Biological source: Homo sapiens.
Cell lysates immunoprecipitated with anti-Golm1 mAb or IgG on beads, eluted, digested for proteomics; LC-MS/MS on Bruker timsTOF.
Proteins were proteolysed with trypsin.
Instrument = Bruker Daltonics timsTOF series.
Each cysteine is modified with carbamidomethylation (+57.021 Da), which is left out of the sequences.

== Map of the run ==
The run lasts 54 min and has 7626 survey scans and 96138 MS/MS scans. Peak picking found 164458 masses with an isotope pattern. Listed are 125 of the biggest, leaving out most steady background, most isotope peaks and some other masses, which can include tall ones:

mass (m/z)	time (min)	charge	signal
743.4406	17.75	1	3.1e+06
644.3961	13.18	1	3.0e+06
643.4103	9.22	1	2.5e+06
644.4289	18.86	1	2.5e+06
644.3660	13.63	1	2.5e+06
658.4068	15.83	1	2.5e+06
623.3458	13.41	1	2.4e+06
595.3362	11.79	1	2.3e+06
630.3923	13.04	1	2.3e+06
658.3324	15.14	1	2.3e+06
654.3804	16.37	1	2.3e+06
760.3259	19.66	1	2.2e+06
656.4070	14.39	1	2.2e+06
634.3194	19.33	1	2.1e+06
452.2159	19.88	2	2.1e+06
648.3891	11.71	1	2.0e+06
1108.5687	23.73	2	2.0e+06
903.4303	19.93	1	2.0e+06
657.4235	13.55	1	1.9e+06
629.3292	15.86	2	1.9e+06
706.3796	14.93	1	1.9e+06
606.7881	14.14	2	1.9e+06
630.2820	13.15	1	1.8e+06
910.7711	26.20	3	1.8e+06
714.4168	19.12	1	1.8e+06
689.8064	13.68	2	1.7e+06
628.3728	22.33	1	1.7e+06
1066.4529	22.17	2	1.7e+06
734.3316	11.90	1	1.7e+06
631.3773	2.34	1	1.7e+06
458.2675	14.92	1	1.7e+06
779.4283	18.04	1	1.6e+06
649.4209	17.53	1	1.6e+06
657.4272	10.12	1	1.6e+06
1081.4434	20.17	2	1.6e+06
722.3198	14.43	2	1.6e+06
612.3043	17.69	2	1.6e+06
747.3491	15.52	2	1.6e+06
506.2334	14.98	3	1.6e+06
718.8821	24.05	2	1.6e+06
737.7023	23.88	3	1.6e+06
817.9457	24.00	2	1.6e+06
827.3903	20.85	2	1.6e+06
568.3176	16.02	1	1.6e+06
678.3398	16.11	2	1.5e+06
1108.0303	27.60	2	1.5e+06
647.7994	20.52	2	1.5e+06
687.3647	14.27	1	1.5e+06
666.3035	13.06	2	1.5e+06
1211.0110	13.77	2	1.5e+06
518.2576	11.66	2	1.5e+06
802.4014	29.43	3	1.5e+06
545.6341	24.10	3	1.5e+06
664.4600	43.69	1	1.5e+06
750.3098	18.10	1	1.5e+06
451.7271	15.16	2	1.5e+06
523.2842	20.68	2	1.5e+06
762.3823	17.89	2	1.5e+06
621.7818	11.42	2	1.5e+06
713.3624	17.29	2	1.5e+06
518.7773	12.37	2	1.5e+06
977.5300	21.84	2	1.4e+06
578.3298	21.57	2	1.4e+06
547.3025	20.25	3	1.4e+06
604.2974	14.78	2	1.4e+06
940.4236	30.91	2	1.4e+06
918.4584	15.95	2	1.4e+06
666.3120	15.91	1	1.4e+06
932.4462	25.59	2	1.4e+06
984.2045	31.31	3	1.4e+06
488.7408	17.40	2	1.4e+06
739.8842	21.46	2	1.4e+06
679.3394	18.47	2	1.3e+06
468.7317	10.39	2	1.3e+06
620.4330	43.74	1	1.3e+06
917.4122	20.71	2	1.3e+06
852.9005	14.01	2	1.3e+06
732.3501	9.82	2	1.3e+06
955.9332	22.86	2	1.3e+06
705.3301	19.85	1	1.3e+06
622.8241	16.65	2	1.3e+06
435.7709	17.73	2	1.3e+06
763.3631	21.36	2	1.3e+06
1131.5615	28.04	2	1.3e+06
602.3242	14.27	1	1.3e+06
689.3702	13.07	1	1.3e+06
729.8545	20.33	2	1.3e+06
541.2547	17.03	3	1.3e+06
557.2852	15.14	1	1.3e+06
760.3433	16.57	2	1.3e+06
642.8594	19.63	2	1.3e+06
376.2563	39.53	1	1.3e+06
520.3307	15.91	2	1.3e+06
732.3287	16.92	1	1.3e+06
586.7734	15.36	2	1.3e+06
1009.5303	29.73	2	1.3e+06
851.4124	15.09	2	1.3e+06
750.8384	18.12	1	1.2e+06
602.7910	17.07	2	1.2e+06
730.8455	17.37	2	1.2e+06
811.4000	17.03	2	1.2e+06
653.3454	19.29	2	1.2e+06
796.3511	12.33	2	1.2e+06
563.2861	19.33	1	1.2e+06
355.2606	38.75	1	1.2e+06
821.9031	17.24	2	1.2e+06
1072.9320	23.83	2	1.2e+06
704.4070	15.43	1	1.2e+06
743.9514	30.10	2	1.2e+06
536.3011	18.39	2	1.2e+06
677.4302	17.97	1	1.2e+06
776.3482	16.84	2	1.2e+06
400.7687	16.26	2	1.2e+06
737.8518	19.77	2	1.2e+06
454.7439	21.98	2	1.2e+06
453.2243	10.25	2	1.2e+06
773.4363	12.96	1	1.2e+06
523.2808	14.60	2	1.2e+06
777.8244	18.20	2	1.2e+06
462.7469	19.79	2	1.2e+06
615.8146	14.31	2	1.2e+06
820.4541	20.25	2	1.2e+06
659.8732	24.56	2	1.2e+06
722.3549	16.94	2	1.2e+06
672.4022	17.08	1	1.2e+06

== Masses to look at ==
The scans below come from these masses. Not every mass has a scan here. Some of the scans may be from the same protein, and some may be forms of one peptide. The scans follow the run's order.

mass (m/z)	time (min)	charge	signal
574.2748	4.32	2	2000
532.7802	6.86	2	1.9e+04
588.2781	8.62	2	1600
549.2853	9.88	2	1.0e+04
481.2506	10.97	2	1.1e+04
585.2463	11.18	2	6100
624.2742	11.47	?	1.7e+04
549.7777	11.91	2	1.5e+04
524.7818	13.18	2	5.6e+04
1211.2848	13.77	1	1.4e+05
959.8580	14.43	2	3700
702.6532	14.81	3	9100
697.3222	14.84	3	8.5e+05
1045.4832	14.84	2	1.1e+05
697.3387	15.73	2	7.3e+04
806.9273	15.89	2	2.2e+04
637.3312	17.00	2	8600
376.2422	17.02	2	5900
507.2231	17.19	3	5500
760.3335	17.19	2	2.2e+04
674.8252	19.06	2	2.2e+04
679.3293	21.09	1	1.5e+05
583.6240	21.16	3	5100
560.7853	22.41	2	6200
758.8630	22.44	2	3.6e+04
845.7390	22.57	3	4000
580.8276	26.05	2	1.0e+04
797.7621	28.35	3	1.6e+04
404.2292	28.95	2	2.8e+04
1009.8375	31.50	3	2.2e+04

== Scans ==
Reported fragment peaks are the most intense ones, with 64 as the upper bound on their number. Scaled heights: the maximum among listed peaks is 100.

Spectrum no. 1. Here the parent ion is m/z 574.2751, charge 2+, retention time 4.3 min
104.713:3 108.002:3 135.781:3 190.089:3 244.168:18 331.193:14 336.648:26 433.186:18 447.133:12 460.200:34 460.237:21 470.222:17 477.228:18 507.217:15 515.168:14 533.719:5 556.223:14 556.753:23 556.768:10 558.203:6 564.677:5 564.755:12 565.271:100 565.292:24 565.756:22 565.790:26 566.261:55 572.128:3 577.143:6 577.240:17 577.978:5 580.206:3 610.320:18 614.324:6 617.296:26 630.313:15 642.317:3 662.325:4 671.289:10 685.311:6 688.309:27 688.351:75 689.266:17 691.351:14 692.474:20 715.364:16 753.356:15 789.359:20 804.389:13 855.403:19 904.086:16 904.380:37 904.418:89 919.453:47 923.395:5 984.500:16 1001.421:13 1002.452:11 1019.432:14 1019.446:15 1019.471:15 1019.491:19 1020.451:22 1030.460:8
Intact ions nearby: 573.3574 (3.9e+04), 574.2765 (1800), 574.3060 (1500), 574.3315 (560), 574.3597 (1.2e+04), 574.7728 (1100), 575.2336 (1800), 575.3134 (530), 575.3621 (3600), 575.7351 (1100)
Suggested sequence: KDTDDIESPK [99%]
Source protein: LIM and calponin homology domains-containing protein 1 (LIMCH1, Q9UPQ0)
Ions assigned: y_3+ at 331.193, y_4+ at 460.237, y_6+ at 688.351, y_8+ at 904.418, y_9+ at 1019.446, b_4+ at 460.200, b_6+ at 688.309, b_8+ at 904.380, b_5-NH3+ at 558.203, b_6-NH3+ at 671.289, parent-H2O++ at 565.271, parent-NH3++ at 565.756, internal-DTDD at 447.133

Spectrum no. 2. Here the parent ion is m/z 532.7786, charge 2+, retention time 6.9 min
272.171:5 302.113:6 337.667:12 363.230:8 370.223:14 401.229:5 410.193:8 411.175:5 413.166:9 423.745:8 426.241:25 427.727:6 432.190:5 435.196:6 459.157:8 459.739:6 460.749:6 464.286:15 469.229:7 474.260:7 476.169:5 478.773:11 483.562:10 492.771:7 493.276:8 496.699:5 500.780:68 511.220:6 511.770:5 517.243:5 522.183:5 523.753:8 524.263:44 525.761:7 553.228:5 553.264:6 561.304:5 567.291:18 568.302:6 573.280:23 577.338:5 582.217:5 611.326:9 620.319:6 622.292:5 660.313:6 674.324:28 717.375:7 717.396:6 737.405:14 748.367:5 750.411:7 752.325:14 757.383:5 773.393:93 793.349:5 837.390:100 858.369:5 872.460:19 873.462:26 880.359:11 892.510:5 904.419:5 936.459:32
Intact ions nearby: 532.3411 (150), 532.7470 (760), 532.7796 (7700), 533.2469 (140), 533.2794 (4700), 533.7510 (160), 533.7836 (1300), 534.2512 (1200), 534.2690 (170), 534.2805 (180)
Suggested sequence: KVYTM(+15.99)GPPR [99%]
Ions assigned: y_2+ at 272.171, y_4+ at 426.241, y_5+ at 573.280, y_6+ at 674.324, y_6++ at 337.667, y_7+ at 837.390, y_8+ at 936.459, y_7-CH4SO+ at 773.393, y_7-H2O++ at 410.193, y_8-CH4SO+ at 872.460, b_5-NH3+ at 622.292, parent-CH4SO++ at 500.780, parent-NH3++ at 524.263, internal-VYTM(+15.99) at 511.220

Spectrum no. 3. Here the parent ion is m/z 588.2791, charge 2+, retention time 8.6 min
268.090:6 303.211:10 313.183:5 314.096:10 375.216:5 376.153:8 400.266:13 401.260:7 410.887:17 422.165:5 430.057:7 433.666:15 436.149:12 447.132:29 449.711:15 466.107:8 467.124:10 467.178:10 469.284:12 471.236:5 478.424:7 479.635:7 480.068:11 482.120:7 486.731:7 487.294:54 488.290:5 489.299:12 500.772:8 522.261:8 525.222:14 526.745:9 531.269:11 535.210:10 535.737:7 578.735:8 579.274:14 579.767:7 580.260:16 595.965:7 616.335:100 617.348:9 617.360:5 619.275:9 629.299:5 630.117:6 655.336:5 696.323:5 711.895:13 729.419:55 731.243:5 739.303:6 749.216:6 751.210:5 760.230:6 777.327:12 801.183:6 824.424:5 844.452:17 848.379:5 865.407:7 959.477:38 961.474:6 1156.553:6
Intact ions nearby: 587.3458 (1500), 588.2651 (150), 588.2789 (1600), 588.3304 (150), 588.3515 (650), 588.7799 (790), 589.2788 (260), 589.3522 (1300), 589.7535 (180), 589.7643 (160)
Suggested sequence: DTDDIESPKR [99%]
Source protein: LIM and calponin homology domains-containing protein 1 (LIMCH1, Q9UPQ0)
Ions assigned: y_2+ at 303.211, y_3+ at 400.266, y_4+ at 487.294, y_5+ at 616.335, y_6+ at 729.419, y_7+ at 844.452, y_8+ at 959.477, b_4+ at 447.132, y_4-H2O+ at 469.284, y_8-H2O++ at 471.236, b_3-H2O+ at 314.096, parent-H2O++ at 579.274, parent-NH3++ at 579.767, internal-SPK at 313.183

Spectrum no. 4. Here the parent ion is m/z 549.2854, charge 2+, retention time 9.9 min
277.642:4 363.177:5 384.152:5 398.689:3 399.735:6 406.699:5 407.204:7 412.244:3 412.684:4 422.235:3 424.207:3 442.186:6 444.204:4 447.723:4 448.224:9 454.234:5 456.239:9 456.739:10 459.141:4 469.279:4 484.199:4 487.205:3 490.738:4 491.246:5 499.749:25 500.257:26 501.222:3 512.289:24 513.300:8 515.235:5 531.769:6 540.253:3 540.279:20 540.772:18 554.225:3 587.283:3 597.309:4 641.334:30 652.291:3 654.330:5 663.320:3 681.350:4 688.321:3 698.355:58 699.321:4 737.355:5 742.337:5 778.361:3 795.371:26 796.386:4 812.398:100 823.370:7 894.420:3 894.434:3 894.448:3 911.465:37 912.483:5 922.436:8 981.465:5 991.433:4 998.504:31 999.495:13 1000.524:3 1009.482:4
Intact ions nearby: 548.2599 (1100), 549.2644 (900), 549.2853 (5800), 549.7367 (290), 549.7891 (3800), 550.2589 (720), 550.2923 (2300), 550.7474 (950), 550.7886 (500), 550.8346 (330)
Suggested sequence: VSVNGETVHR [99%]
Source protein: LIM and calponin homology domains-containing protein 1 (LIMCH1, Q9UPQ0)
Ions assigned: y_4+ at 512.289, y_5+ at 641.334, y_6+ at 698.355, y_7+ at 812.398, y_7++ at 406.699, y_8+ at 911.465, y_8++ at 456.239, y_9+ at 998.504, y_9++ at 499.749, y_7-NH3+ at 795.371, y_8-NH3+ at 894.448, y_8-NH3++ at 447.723, y_9-NH3+ at 981.465, y_9-NH3++ at 491.246, parent-H2O++ at 540.279, parent-NH3++ at 540.772, y_8++ M+1 at 456.739

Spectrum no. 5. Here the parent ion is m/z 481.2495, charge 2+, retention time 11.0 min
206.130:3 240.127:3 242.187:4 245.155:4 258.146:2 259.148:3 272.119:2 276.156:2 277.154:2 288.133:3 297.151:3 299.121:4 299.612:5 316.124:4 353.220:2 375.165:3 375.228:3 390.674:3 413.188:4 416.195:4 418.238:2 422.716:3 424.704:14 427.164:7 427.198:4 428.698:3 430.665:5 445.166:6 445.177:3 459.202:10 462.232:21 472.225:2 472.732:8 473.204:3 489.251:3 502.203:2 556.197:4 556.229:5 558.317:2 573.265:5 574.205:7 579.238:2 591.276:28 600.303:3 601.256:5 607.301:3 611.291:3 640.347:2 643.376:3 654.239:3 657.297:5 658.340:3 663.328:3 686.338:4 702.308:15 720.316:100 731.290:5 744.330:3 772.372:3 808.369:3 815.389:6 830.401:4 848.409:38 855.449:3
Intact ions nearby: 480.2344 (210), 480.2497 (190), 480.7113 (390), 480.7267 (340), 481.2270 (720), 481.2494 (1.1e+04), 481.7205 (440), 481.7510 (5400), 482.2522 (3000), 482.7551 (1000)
Suggested sequence: LKEEWEK [99%]
Source protein: LIM and calponin homology domains-containing protein 1 (LIMCH1, Q9UPQ0)
Ions assigned: y_2+ at 276.156, y_3+ at 462.232, y_4+ at 591.276, y_5+ at 720.316, y_6+ at 848.409, y_6++ at 424.704, b_2+ at 242.187, b_5+ at 686.338, b_6+ at 815.389, y_2-H2O+ at 258.146, y_4-H2O+ at 573.265, y_5-H2O+ at 702.308, y_6-H2O+ at 830.401, y_6-NH3++ at 416.195, b_3-H2O+ at 353.220, parent-NH3++ at 472.732, internal-EEW at 445.166

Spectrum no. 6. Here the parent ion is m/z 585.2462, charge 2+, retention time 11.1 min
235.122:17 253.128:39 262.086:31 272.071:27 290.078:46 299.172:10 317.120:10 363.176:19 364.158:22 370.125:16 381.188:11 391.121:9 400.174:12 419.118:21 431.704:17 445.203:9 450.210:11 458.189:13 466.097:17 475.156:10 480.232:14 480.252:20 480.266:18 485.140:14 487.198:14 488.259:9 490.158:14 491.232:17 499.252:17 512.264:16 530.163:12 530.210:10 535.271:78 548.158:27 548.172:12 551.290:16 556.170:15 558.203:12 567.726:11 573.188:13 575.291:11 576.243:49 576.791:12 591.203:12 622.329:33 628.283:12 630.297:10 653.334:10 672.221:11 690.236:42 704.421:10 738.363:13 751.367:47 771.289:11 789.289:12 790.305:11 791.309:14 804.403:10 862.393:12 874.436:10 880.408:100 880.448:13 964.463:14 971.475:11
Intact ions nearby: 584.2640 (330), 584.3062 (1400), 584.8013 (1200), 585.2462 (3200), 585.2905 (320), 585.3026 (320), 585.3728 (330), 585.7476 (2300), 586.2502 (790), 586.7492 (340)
Suggested sequence: CEEEAAVQPH [99%]
Source protein: LIM and calponin homology domains-containing protein 1 (LIMCH1, Q9UPQ0)
Ions assigned: y_2+ at 253.128, y_3+ at 381.188, y_4+ at 480.252, y_5+ at 551.290, y_6+ at 622.329, y_7+ at 751.367, y_8+ at 880.408, b_2+ at 290.078, b_3+ at 419.118, b_4+ at 548.158, b_6+ at 690.236, y_3-H2O+ at 363.176, y_3-NH3+ at 364.158, y_8-H2O+ at 862.393, y_8-H2O++ at 431.704, b_2-H2O+ at 272.071, b_6-H2O+ at 672.221, b_7-H2O+ at 771.289, a_2+ at 262.086, a_3+ at 391.121, parent-H2O++ at 576.243

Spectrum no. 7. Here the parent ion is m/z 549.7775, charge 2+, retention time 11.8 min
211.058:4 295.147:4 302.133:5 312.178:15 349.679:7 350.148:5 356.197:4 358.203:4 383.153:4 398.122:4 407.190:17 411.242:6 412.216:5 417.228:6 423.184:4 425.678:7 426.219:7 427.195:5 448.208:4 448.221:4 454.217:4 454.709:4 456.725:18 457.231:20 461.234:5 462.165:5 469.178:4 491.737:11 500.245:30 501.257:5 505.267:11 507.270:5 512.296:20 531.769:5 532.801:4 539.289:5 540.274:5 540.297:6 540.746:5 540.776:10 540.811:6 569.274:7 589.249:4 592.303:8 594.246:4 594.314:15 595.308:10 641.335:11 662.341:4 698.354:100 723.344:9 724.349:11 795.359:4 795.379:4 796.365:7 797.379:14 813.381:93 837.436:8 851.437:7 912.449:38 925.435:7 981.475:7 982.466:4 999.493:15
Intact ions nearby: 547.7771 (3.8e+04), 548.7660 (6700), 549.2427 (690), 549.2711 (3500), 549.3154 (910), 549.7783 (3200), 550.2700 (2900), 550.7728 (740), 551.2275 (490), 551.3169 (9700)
Against scan 4, this peptide measures about 0.98 Da heavier. Recurring here: scan 4's y_4+, y_5+ and y_6+. Moved by the same mass, divided by the ion's charge: that scan's y_7+ to 813.381, y_7++ to 407.190, y_8+ to 912.449, y_8++ to 456.725, y_9+ to 999.493.
Suggested sequence: VSVN(+0.98)GETVHR [99%]
Source protein: LIM and calponin homology domains-containing protein 1 (LIMCH1, Q9UPQ0)
Ions assigned: y_2+ at 312.178, y_3+ at 411.242, y_4+ at 512.296, y_5+ at 641.335, y_6+ at 698.354, y_6++ at 349.679, y_7+ at 813.381, y_7++ at 407.190, y_8+ at 912.449, y_8++ at 456.725, y_9+ at 999.493, y_9++ at 500.245, y_2-NH3+ at 295.147, y_7-H2O+ at 795.379, y_7-NH3+ at 796.365, y_8-NH3++ at 448.221, y_9-H2O+ at 981.475, y_9-NH3+ at 982.466, y_9-NH3++ at 491.737, b_9-NH3++ at 454.217, parent-H2O++ at 540.776, internal-SVN(+0.98) at 302.133, y_8++ M+1 at 457.231

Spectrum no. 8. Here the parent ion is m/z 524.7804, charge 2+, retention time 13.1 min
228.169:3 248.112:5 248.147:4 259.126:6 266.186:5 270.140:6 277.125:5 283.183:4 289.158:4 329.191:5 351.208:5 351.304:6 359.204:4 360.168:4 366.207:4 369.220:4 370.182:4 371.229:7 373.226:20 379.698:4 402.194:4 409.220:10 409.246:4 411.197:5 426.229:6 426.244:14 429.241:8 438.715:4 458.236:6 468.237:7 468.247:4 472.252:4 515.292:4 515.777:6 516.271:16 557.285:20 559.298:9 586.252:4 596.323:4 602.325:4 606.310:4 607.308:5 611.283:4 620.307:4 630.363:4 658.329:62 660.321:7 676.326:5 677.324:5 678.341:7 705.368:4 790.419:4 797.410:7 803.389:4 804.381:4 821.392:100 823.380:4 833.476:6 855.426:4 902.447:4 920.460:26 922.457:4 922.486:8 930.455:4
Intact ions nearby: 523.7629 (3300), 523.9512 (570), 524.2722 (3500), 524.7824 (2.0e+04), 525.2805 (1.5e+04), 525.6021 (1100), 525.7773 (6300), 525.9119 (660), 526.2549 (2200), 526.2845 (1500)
Against scan 2, the neutral mass is about 16.00 Da lighter. Shared peaks include scan 2's y_4+. Moved by the same mass: scan 2's y_5+ to 557.285, y_6+ to 658.329, y_7+ to 821.392, y_8+ to 920.460.
Suggested sequence: KVYTMGPPR [99%]
Ions assigned: y_3+ at 369.220, y_4+ at 426.244, y_5+ at 557.285, y_6+ at 658.329, y_7+ at 821.392, y_7++ at 411.197, y_8+ at 920.460, b_2+ at 228.169, y_4-NH3+ at 409.220, y_7-H2O+ at 803.389, y_7-H2O++ at 402.194, y_8-H2O+ at 902.447, b_3-H2O+ at 373.226, parent-H2O++ at 515.777, parent-NH3++ at 516.271

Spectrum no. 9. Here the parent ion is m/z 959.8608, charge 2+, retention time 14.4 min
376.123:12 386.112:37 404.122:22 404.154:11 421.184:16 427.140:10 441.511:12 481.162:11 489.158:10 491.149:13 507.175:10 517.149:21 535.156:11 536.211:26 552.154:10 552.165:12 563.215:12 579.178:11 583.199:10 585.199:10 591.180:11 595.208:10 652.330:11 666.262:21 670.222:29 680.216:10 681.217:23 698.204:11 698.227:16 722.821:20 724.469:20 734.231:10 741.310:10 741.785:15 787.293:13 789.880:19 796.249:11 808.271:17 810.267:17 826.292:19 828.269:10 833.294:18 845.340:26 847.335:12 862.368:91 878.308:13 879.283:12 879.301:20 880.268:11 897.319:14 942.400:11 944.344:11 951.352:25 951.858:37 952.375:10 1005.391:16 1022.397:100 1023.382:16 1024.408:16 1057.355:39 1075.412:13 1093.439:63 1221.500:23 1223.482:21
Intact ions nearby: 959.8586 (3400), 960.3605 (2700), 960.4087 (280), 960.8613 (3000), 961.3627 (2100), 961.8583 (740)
Suggested sequence: ENCMYQACPTQDCNK [99%]
Source protein: Replication protein A 70 kDa DNA-binding subunit (RPA1, P27694)
Ions assigned: y_3+ at 421.184, y_4+ at 536.211, y_7+ at 862.368, y_8+ at 1022.397, y_9+ at 1093.439, y_10+ at 1221.500, b_3+ at 404.122, b_4+ at 535.156, b_5+ at 698.227, b_6+ at 826.292, b_7+ at 897.319, b_8+ at 1057.355, y_3-NH3+ at 404.154, y_7-NH3+ at 845.340, y_9-H2O+ at 1075.412, b_3-H2O+ at 386.112, b_4-H2O+ at 517.149, b_5-H2O+ at 680.216, b_6-H2O+ at 808.271, b_7-H2O+ at 879.301, a_3+ at 376.123, parent-NH3++ at 951.352, internal-CMYQ at 583.199, parent-NH3++ M+1 at 951.858

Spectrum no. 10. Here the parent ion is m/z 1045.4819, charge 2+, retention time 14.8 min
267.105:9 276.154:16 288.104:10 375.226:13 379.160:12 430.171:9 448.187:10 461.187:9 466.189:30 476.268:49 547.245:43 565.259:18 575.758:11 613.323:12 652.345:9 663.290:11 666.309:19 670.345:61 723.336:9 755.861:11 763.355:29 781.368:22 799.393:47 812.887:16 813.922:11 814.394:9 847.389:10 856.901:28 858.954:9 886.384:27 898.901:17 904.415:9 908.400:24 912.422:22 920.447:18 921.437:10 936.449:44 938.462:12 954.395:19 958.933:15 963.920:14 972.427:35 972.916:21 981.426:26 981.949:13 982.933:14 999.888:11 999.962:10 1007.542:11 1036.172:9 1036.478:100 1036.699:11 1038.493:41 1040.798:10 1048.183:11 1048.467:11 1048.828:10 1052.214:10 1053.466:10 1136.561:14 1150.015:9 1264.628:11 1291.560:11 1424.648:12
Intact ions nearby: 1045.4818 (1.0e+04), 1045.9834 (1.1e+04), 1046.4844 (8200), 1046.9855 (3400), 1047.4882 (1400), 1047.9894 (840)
Suggested sequence: SYQSVTCQVTHEGHTVEK [99%]
Ions assigned: y_2+ at 276.154, y_3+ at 375.226, y_4+ at 476.268, y_5+ at 613.323, y_6+ at 670.345, y_7+ at 799.393, y_8+ at 936.449, y_10+ at 1136.561, y_11+ at 1264.628, y_12+ at 1424.648, y_13++ at 763.355, y_14++ at 812.887, y_16++ at 920.447, b_3+ at 379.160, b_4+ at 466.189, b_5+ at 565.259, b_6+ at 666.309, b_8+ at 954.395, b_9+ at 1053.466, b_11+ at 1291.560, b_17++ at 972.427, y_6-H2O+ at 652.345, y_15-H2O++ at 847.389, b_4-H2O+ at 448.187, b_5-H2O+ at 547.245, b_16-H2O++ at 898.901, b_17-NH3++ at 963.920, parent-H2O++ at 1036.478, internal-HE at 267.105, internal-HEGH at 461.187

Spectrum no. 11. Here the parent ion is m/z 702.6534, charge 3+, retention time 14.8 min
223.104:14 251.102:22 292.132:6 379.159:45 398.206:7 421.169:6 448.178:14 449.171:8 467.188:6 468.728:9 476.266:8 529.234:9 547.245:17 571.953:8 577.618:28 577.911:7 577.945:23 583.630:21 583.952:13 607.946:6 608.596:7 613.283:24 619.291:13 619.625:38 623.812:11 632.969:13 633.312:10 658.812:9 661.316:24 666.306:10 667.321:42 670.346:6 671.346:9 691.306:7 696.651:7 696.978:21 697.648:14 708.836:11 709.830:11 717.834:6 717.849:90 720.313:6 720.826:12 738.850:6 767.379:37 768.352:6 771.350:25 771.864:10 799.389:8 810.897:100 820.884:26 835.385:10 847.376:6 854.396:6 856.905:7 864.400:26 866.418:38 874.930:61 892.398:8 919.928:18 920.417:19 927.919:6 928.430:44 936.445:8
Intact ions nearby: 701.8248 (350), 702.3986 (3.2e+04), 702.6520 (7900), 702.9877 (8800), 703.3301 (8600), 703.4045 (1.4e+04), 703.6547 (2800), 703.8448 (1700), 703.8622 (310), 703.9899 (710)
Suggested sequence: unknown

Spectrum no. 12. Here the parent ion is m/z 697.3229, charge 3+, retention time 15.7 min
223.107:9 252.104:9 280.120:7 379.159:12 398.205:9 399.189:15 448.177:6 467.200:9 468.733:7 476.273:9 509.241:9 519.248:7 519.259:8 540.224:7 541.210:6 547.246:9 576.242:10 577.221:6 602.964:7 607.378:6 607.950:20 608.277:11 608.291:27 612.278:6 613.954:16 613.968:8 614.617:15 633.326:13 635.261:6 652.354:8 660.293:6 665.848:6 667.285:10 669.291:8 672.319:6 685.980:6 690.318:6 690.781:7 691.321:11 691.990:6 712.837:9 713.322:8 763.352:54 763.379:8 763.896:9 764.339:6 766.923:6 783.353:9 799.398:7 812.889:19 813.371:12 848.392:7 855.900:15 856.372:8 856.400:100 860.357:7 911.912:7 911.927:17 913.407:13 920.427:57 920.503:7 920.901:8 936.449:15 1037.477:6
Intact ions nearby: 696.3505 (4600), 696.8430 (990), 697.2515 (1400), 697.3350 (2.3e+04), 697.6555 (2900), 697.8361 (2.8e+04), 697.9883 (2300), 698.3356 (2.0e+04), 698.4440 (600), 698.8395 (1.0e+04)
The same neutral mass as scan 10, in a different charge state. The peaks in common include scan 10's b_3+, y_4+, y_7+, y_8+, y_13++, y_14++ and y_16++.
Suggested sequence: SYQSVTCQVTHEGHTVEK [99%]
Ions assigned: y_4+ at 476.273, y_7+ at 799.398, y_8+ at 936.449, y_8++ at 468.733, y_9++ at 519.259, y_12++ at 712.837, y_13++ at 763.352, y_14++ at 812.889, y_15++ at 856.400, y_16++ at 920.427, y_16+++ at 613.954, b_3+ at 379.159, y_6-H2O+ at 652.354, y_16-NH3++ at 911.927, b_4-H2O+ at 448.177, b_5-H2O+ at 547.246, a_2+ at 223.107, parent-H2O+++ at 691.321

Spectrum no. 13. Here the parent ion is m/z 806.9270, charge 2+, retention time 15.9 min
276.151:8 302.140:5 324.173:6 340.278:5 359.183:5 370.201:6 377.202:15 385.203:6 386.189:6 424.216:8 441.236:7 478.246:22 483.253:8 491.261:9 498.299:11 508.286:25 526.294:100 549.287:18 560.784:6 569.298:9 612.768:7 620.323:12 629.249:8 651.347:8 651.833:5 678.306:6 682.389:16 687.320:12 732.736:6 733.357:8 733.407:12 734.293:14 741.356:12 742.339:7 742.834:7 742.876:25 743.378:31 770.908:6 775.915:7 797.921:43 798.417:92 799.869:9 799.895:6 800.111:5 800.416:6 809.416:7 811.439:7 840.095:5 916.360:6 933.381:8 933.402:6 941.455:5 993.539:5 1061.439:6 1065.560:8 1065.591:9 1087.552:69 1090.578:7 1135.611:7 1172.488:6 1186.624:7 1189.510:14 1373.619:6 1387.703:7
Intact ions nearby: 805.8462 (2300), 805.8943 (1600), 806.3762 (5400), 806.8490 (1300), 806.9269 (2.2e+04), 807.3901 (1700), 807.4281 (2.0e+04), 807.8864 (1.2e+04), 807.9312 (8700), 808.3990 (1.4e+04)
Suggested sequence: KPNSVPQELAATTEK [99%]
Source protein: LIM and calponin homology domains-containing protein 1 (LIMCH1, Q9UPQ0)
Ions assigned: y_2+ at 276.151, y_3+ at 377.202, y_4+ at 478.246, y_5+ at 549.287, y_6+ at 620.323, y_7+ at 733.407, y_10+ at 1087.552, y_11+ at 1186.624, y_13+ at 1387.703, y_14++ at 742.876, b_5+ at 526.294, b_9+ at 993.539, b_11+ at 1135.611, b_5-H2O+ at 508.286, a_5+ at 498.299, parent-H2O++ at 797.921, parent-NH3++ at 798.417, internal-ELAA at 385.203, y_14++ M+1 at 743.378
Apparently also in the isolation window: IQALQQQADEAEDR/2 at m/z 807.89, with b_6+ at 682.389, y_6+ at 734.293, y_8+ at 933.381, y_9+ at 1061.439, y_10+ at 1189.510, y_12+ at 1373.619

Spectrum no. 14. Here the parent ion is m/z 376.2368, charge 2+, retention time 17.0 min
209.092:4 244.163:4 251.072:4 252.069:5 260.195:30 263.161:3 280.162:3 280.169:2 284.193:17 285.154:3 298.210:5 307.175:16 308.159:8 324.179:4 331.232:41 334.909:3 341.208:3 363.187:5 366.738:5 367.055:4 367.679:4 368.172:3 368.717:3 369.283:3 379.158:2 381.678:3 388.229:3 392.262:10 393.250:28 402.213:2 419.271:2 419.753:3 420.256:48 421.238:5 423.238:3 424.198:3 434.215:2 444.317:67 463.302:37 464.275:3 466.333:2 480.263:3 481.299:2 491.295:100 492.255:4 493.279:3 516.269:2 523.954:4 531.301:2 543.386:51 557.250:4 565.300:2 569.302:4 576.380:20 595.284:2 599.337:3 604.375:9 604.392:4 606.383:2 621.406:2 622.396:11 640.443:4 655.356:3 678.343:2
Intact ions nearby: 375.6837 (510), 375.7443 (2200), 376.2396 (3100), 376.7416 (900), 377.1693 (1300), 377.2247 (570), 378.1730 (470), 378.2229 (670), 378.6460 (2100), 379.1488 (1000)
Suggested sequence: Q(-17.03)PVLAIK [90%]
Source protein: Replication protein A 70 kDa DNA-binding subunit (RPA1, P27694)
Ions assigned: y_2+ at 260.195, y_3+ at 331.232, y_4+ at 444.317, y_5+ at 543.386, y_6+ at 640.443, b_2+ at 209.092, b_3+ at 308.159, b_4+ at 421.238, a_3+ at 280.169, a_4+ at 393.250, internal-VLA at 284.193, internal-LAI at 298.210

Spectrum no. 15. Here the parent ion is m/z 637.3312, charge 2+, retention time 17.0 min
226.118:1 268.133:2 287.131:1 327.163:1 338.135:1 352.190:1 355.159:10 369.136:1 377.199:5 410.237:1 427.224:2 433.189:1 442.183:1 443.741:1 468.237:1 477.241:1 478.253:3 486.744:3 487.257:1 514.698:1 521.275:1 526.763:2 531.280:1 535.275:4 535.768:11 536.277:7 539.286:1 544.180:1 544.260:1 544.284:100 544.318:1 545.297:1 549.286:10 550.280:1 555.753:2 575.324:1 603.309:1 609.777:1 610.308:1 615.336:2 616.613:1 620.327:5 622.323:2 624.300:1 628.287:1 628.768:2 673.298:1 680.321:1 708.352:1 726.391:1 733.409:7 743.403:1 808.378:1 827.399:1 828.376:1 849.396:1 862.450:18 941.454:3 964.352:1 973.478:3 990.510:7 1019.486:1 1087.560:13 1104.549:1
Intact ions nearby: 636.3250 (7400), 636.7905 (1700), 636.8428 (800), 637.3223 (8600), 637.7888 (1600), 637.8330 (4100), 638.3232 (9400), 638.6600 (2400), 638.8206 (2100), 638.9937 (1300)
Relative to scan 13, this peptide measures about 339.19 Da lighter. Recurring here: scan 13's y_3+, y_4+, y_5+, y_6+, y_7+ and y_10+.
Suggested sequence: SVPQELAATTEK [99%]
Source protein: LIM and calponin homology domains-containing protein 1 (LIMCH1, Q9UPQ0)
Ions assigned: y_3+ at 377.199, y_4+ at 478.253, y_5+ at 549.286, y_6+ at 620.327, y_7+ at 733.409, y_8+ at 862.450, y_9+ at 990.510, y_10+ at 1087.560, y_10++ at 544.284, y_5-H2O+ at 531.280, y_9-NH3+ at 973.478, y_10-H2O++ at 535.275, y_10-NH3++ at 535.768, b_7-NH3+ at 708.352, internal-PQ at 226.118, internal-PQE at 355.159

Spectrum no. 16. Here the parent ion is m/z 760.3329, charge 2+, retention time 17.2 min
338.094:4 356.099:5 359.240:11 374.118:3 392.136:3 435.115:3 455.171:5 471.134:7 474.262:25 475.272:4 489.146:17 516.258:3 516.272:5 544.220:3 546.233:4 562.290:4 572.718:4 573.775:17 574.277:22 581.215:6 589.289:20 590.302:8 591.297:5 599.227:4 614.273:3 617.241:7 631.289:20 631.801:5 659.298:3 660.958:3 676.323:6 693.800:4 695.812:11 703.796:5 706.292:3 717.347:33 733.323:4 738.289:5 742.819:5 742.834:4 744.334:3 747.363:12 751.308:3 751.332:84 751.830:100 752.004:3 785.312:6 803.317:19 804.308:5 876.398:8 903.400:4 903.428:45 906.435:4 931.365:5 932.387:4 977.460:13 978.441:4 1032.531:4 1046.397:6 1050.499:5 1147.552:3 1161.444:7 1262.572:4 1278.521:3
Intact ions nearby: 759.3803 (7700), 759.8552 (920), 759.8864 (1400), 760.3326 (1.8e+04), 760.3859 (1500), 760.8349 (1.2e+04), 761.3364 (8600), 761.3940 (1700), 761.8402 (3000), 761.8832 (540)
Suggested sequence: EEDDKWQDDLAR [99%]
Source protein: LIM and calponin homology domains-containing protein 1 (LIMCH1, Q9UPQ0)
Ions assigned: y_3+ at 359.240, y_4+ at 474.262, y_5+ at 589.289, y_6+ at 717.347, y_7+ at 903.428, y_8++ at 516.272, y_9++ at 573.775, y_10++ at 631.289, y_11++ at 695.812, b_3+ at 374.118, b_4+ at 489.146, b_5+ at 617.241, b_6+ at 803.317, b_7+ at 931.365, b_8+ at 1046.397, b_9+ at 1161.444, b_9++ at 581.215, b_4-H2O+ at 471.134, b_5-H2O+ at 599.227, b_6-H2O+ at 785.312, parent-H2O++ at 751.332, parent-NH3++ at 751.830, y_9++ M+1 at 574.277

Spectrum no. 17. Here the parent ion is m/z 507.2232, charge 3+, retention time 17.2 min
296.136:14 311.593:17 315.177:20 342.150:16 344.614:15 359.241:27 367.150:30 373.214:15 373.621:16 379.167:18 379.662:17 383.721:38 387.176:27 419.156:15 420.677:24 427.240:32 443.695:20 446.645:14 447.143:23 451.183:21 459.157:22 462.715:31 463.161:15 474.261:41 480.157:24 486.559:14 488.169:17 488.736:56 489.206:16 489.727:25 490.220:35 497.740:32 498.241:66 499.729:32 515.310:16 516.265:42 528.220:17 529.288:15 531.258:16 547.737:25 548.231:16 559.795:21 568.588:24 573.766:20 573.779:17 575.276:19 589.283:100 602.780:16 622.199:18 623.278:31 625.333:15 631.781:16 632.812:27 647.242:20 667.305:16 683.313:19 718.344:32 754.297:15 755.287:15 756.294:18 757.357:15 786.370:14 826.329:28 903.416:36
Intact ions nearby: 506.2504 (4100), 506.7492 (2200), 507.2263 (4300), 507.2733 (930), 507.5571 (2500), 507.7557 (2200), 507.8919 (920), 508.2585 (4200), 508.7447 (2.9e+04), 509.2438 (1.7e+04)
Same neutral mass as scan 16, at another charge and at about the same time. Recurring here: scan 16's y_3+, y_4+, y_5+, y_7+, y_8++ and y_9++.
Suggested sequence: EEDDKWQDDLAR [99%]
Source protein: LIM and calponin homology domains-containing protein 1 (LIMCH1, Q9UPQ0)
Ions assigned: y_3+ at 359.241, y_4+ at 474.261, y_5+ at 589.283, y_7+ at 903.416, y_8++ at 516.265, y_9++ at 573.779, y_7-NH3++ at 443.695

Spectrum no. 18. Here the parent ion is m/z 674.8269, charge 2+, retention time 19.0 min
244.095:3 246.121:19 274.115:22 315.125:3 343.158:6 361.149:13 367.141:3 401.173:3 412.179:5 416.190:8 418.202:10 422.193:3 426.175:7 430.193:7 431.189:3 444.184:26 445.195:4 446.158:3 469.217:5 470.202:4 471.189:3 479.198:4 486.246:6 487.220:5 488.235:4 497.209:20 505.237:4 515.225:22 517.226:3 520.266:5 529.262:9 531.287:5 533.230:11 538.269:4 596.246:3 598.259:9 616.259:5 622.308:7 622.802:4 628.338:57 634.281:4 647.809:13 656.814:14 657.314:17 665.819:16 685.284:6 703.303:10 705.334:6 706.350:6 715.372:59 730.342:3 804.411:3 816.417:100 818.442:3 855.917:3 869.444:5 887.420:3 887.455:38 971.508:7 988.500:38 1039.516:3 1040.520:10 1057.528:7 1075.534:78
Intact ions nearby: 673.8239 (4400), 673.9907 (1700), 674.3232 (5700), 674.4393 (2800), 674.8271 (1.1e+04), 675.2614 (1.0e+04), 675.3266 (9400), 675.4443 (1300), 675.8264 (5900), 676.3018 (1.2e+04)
Suggested sequence: SWSTATSPLGGER [99%]
Source protein: LIM and calponin homology domains-containing protein 1 (LIMCH1, Q9UPQ0)
Ions assigned: y_4+ at 418.202, y_5+ at 531.287, y_6+ at 628.338, y_7+ at 715.372, y_8+ at 816.417, y_9+ at 887.455, y_10+ at 988.500, y_11+ at 1075.534, y_11++ at 538.269, b_2+ at 274.115, b_3+ at 361.149, b_5+ at 533.230, b_6+ at 634.281, y_4-NH3+ at 401.173, y_9-H2O+ at 869.444, y_10-NH3++ at 486.246, y_11-H2O+ at 1057.528, y_11-H2O++ at 529.262, y_12-H2O++ at 622.308, y_12-NH3++ at 622.802, b_4-H2O+ at 444.184, b_5-H2O+ at 515.225, b_7-H2O+ at 703.303, a_2+ at 246.121, a_5+ at 505.237, parent-H2O++ at 665.819

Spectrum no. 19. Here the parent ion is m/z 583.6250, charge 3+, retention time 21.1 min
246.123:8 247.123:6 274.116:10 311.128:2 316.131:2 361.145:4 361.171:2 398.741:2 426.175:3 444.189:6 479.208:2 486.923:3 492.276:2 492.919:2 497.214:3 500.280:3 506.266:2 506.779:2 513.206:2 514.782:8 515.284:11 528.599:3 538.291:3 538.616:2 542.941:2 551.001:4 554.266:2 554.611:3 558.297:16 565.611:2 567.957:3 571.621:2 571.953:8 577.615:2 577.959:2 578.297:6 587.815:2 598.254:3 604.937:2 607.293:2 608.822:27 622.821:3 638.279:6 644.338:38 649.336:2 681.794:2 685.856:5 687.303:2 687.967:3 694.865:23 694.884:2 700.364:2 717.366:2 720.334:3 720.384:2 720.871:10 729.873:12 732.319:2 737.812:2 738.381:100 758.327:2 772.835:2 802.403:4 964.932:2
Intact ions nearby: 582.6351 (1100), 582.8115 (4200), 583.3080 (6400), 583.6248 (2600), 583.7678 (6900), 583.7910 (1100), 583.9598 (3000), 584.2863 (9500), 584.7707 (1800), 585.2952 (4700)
Relative to scan 18, this peptide measures about 400.21 Da heavier. Shared peaks include scan 18's b_2+ and b_3+. Moved by the same mass, divided by the ion's charge: that scan's y_11++ to 738.381 (y_14++ here).
Suggested sequence: SWSTATSPLGGERPFR [90%]
Source protein: LIM and calponin homology domains-containing protein 1 (LIMCH1, Q9UPQ0)
Ions assigned: y_9++ at 514.782, y_10++ at 558.297, y_11++ at 608.822, y_12++ at 644.338, y_13++ at 694.865, y_14++ at 738.381, y_15+++ at 554.611, b_2+ at 274.116, b_3+ at 361.145, y_9-NH3++ at 506.266, y_13-H2O++ at 685.856, y_14-NH3++ at 729.873, b_4-H2O+ at 444.189, a_2+ at 246.123, parent-H2O+++ at 577.615, internal-STAT at 361.171

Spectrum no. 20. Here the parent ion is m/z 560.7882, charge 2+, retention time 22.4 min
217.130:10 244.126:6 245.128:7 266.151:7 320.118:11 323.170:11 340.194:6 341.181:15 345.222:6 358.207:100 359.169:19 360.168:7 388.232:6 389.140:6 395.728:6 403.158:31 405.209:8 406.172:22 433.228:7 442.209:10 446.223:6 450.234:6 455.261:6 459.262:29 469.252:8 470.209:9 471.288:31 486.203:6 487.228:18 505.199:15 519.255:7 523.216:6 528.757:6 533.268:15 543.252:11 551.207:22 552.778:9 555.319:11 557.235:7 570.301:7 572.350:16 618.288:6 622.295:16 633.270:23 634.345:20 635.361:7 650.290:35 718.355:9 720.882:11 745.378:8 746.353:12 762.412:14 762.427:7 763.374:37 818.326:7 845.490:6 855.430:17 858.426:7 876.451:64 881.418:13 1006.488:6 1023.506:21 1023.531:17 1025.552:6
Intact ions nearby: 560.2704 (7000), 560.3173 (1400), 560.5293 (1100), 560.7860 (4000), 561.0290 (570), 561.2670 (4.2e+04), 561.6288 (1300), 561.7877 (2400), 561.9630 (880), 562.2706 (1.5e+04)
Suggested sequence: PFNQYLPNK [99%]
Source protein: LIM and calponin homology domains-containing protein 1 (LIMCH1, Q9UPQ0)
Ions assigned: y_3+ at 358.207, y_4+ at 471.288, y_5+ at 634.345, y_6+ at 762.412, y_7+ at 876.451, y_8+ at 1023.531, b_2+ at 245.128, b_3+ at 359.169, b_4+ at 487.228, b_5+ at 650.290, b_6+ at 763.374, y_2-NH3+ at 244.126, y_3-H2O+ at 340.194, y_3-NH3+ at 341.181, y_8-NH3+ at 1006.488, b_5-NH3+ at 633.270, b_6-NH3+ at 746.353, a_2+ at 217.130, a_5+ at 622.295, internal-QYL at 405.209, internal-NQY at 406.172, internal-NQYL at 519.255

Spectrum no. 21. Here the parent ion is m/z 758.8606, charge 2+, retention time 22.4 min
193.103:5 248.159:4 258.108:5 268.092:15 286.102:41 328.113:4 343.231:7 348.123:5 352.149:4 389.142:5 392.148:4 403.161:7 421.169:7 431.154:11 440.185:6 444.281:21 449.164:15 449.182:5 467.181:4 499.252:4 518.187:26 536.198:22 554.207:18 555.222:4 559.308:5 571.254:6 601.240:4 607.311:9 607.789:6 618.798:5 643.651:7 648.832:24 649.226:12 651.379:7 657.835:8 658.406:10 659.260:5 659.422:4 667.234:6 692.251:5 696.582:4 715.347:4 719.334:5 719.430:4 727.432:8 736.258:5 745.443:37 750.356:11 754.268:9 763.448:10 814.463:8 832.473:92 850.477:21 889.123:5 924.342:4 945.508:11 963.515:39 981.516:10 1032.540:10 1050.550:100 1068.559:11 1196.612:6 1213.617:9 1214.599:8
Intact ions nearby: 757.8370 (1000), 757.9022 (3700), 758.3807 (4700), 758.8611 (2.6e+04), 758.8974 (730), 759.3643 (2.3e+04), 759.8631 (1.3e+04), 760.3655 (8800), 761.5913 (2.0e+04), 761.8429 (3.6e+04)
Suggested sequence: none found

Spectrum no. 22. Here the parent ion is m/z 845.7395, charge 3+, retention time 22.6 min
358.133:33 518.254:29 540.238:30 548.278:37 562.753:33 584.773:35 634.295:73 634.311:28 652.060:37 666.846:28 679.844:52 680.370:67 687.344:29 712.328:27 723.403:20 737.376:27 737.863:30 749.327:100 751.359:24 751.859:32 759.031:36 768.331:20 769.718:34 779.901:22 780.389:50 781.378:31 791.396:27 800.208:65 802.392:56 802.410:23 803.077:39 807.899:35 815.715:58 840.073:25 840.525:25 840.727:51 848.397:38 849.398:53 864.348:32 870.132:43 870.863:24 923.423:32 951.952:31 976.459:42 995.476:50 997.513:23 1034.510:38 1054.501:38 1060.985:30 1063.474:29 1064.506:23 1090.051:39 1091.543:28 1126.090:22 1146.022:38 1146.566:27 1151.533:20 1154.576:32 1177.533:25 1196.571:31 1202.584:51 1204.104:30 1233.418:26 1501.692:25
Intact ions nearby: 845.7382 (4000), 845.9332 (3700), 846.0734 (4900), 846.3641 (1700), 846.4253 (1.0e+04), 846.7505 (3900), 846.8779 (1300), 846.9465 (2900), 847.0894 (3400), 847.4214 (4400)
Suggested sequence: MPEANQLHLPNLNSQVDSPSSEK [90%]
Source protein: LIM and calponin homology domains-containing protein 1 (LIMCH1, Q9UPQ0)
Ions assigned: y_6+ at 634.311, y_7+ at 749.327, y_8+ at 848.397, y_9+ at 976.459, y_10+ at 1063.474, y_11+ at 1177.533, y_14+ at 1501.692, y_14++ at 751.359, y_15++ at 807.899, y_22++ at 1202.584, b_9+ at 1034.510, b_12++ at 679.844, b_14++ at 780.389, parent-NH3+++ at 840.073, internal-PEANQ at 540.238, y_14++ M+1 at 751.859

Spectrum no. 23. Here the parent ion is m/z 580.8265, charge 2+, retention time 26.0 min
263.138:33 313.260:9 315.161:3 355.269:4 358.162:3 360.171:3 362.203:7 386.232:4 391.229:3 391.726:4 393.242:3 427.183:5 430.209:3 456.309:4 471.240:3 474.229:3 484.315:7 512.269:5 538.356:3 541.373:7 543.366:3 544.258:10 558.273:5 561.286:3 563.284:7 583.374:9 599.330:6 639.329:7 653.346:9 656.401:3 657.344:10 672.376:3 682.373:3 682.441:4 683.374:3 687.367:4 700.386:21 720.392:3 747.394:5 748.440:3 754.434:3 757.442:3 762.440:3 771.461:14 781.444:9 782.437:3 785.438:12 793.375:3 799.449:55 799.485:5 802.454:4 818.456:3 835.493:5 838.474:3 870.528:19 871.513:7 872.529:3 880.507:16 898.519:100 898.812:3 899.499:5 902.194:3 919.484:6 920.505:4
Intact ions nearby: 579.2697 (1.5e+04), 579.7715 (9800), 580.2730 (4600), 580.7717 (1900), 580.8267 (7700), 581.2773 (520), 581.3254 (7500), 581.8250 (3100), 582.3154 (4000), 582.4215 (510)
Suggested sequence: KIIEDTVVPF [99%]
Source protein: LIM and calponin homology domains-containing protein 1 (LIMCH1, Q9UPQ0)
Ions assigned: y_2+ at 263.138, y_3+ at 362.203, y_8+ at 919.484, b_3+ at 355.269, b_4+ at 484.315, b_5+ at 599.330, b_6+ at 700.386, b_7+ at 799.449, b_8+ at 898.519, b_6-H2O+ at 682.373, b_7-H2O+ at 781.444, b_7-NH3+ at 782.437, b_7-H2O++ at 391.229, b_7-NH3++ at 391.726, b_8-H2O+ at 880.507, a_7+ at 771.461, a_8+ at 870.528, internal-IIED at 471.240

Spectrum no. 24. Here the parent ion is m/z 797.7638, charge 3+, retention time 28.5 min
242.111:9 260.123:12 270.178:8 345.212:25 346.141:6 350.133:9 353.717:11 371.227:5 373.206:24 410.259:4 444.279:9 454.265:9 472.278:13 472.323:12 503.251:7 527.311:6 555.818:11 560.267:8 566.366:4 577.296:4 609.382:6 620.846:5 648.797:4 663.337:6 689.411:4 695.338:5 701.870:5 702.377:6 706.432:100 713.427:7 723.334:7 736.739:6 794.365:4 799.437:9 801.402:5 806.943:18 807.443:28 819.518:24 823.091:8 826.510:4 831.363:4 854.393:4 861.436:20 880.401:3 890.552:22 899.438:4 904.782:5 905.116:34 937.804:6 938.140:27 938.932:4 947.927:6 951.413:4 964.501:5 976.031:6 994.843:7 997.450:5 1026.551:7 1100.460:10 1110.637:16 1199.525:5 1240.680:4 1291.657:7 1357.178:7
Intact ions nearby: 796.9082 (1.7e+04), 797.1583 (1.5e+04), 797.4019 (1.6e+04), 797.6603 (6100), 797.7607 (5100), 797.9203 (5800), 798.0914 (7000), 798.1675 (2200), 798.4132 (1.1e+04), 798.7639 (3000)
Suggested sequence: GDGVTHIVPIYEGYALPHAILR [90%]
Source protein: Beta-actin-like protein 2 (ACTBL2, Q562R1)
Ions assigned: y_4+ at 472.323, y_5+ at 609.382, y_6+ at 706.432, y_6++ at 353.717, y_7+ at 819.518, y_7++ at 410.259, y_8+ at 890.552, y_9++ at 527.311, y_10+ at 1110.637, y_10++ at 555.818, y_12++ at 701.870, y_14++ at 806.943, y_6-NH3+ at 689.411, y_6-NH3++ at 345.212, internal-YEG at 350.133, internal-PIYE at 503.251, internal-PIYEG at 560.267, internal-PIYEGY at 723.334, y_12++ M+1 at 702.377, y_14++ M+1 at 807.443

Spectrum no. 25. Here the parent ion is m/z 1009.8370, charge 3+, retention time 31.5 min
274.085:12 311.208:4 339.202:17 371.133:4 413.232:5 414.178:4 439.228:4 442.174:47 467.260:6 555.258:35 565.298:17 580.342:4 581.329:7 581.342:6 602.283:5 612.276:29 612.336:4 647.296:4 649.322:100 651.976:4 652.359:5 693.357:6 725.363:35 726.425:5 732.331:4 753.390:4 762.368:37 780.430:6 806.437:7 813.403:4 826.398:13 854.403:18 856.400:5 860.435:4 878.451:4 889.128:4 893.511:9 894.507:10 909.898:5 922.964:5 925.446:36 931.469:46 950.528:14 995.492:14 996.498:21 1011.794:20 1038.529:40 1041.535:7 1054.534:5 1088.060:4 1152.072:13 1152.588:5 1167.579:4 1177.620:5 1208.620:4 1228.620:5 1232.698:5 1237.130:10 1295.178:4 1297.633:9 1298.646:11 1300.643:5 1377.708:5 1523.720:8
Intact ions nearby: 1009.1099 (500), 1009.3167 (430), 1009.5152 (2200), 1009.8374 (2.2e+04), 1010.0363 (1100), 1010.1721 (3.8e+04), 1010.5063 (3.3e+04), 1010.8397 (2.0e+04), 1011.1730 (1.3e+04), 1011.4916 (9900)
Suggested sequence: (+42.01)-ACPALGLEALQPLQPEPPPEPAFSEAQK [99%]
Source protein: LIM and calponin homology domains-containing protein 1 (LIMCH1, Q9UPQ0)
Ions assigned: y_8++ at 439.228, y_12+ at 1297.633, y_12++ at 649.322, y_14+ at 1523.720, y_14++ at 762.368, y_15++ at 826.398, y_17++ at 931.469, y_18++ at 995.492, y_21++ at 1152.072, y_22++ at 1208.620, y_23++ at 1237.130, y_26++ at 1377.708, b_2+ at 274.085, b_3+ at 371.133, b_4+ at 442.174, b_5+ at 555.258, b_6+ at 612.276, b_7+ at 725.363, b_8+ at 854.403, b_9+ at 925.446, b_10+ at 1038.529, y_17-NH3++ at 922.964, y_23-NH3++ at 1228.620, a_4+ at 414.178, internal-LQP at 339.202, internal-QPLQ at 467.260, internal-PLQPE at 565.298, internal-PALGLE at 581.329, internal-PEPPPE at 647.296, y_12+ M+1 at 1298.646

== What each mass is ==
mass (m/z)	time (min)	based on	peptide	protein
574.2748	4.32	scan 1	KDTDDIESPK	LIMCH1
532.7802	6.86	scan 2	KVYTM(+15.99)GPPR	-
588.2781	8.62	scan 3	DTDDIESPKR	LIMCH1
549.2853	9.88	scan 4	VSVNGETVHR	LIMCH1
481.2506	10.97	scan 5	LKEEWEK	LIMCH1
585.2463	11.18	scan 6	CEEEAAVQPH	LIMCH1
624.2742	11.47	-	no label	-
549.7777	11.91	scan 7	VSVN(+0.98)GETVHR	LIMCH1
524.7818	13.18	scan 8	KVYTMGPPR	-
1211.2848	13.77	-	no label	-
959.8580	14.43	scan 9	ENCMYQACPTQDCNK	RPA1
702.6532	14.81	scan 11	no label	-
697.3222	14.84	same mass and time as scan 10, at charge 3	SYQSVTCQVTHEGHTVEK	-
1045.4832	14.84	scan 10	SYQSVTCQVTHEGHTVEK	-
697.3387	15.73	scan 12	SYQSVTCQVTHEGHTVEK	-
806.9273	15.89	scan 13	KPNSVPQELAATTEK	LIMCH1
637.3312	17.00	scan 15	SVPQELAATTEK	LIMCH1
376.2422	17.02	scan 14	Q(-17.03)PVLAIK	RPA1
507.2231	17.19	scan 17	EEDDKWQDDLAR	LIMCH1
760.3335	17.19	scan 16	EEDDKWQDDLAR	LIMCH1
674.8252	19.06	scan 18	SWSTATSPLGGER	LIMCH1
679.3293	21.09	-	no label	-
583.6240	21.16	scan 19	SWSTATSPLGGERPFR	LIMCH1
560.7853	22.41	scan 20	PFNQYLPNK	LIMCH1
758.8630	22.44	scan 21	no label	-
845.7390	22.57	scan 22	MPEANQLHLPNLNSQVDSPSSEK	LIMCH1
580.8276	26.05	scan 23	KIIEDTVVPF	LIMCH1
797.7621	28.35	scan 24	GDGVTHIVPIYEGYALPHAILR	ACTBL2
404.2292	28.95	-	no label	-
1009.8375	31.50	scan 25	(+42.01)-ACPALGLEALQPLQPEPPPEPAFSEAQK	LIMCH1

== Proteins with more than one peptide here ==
- Scans 1, 3, 4, 5, 6, 7, 13, 15, 16, 17, 18, 19, 20, 22, 23 and 25: 14 peptides of LIM and calponin homology domains-containing protein 1 (LIMCH1, Q9UPQ0). These scans cover residues 2-29, 162-172, 265-273, 297-312, 333-342, 359-370, 560-569, 618-632, 733-755, 799-805 and 823-832 of its 1083 residues.
- Scans 9 and 14: 2 peptides of Replication protein A 70 kDa DNA-binding subunit (RPA1, P27694). These scans cover residues 373-379 and 474-488 of its 616 residues.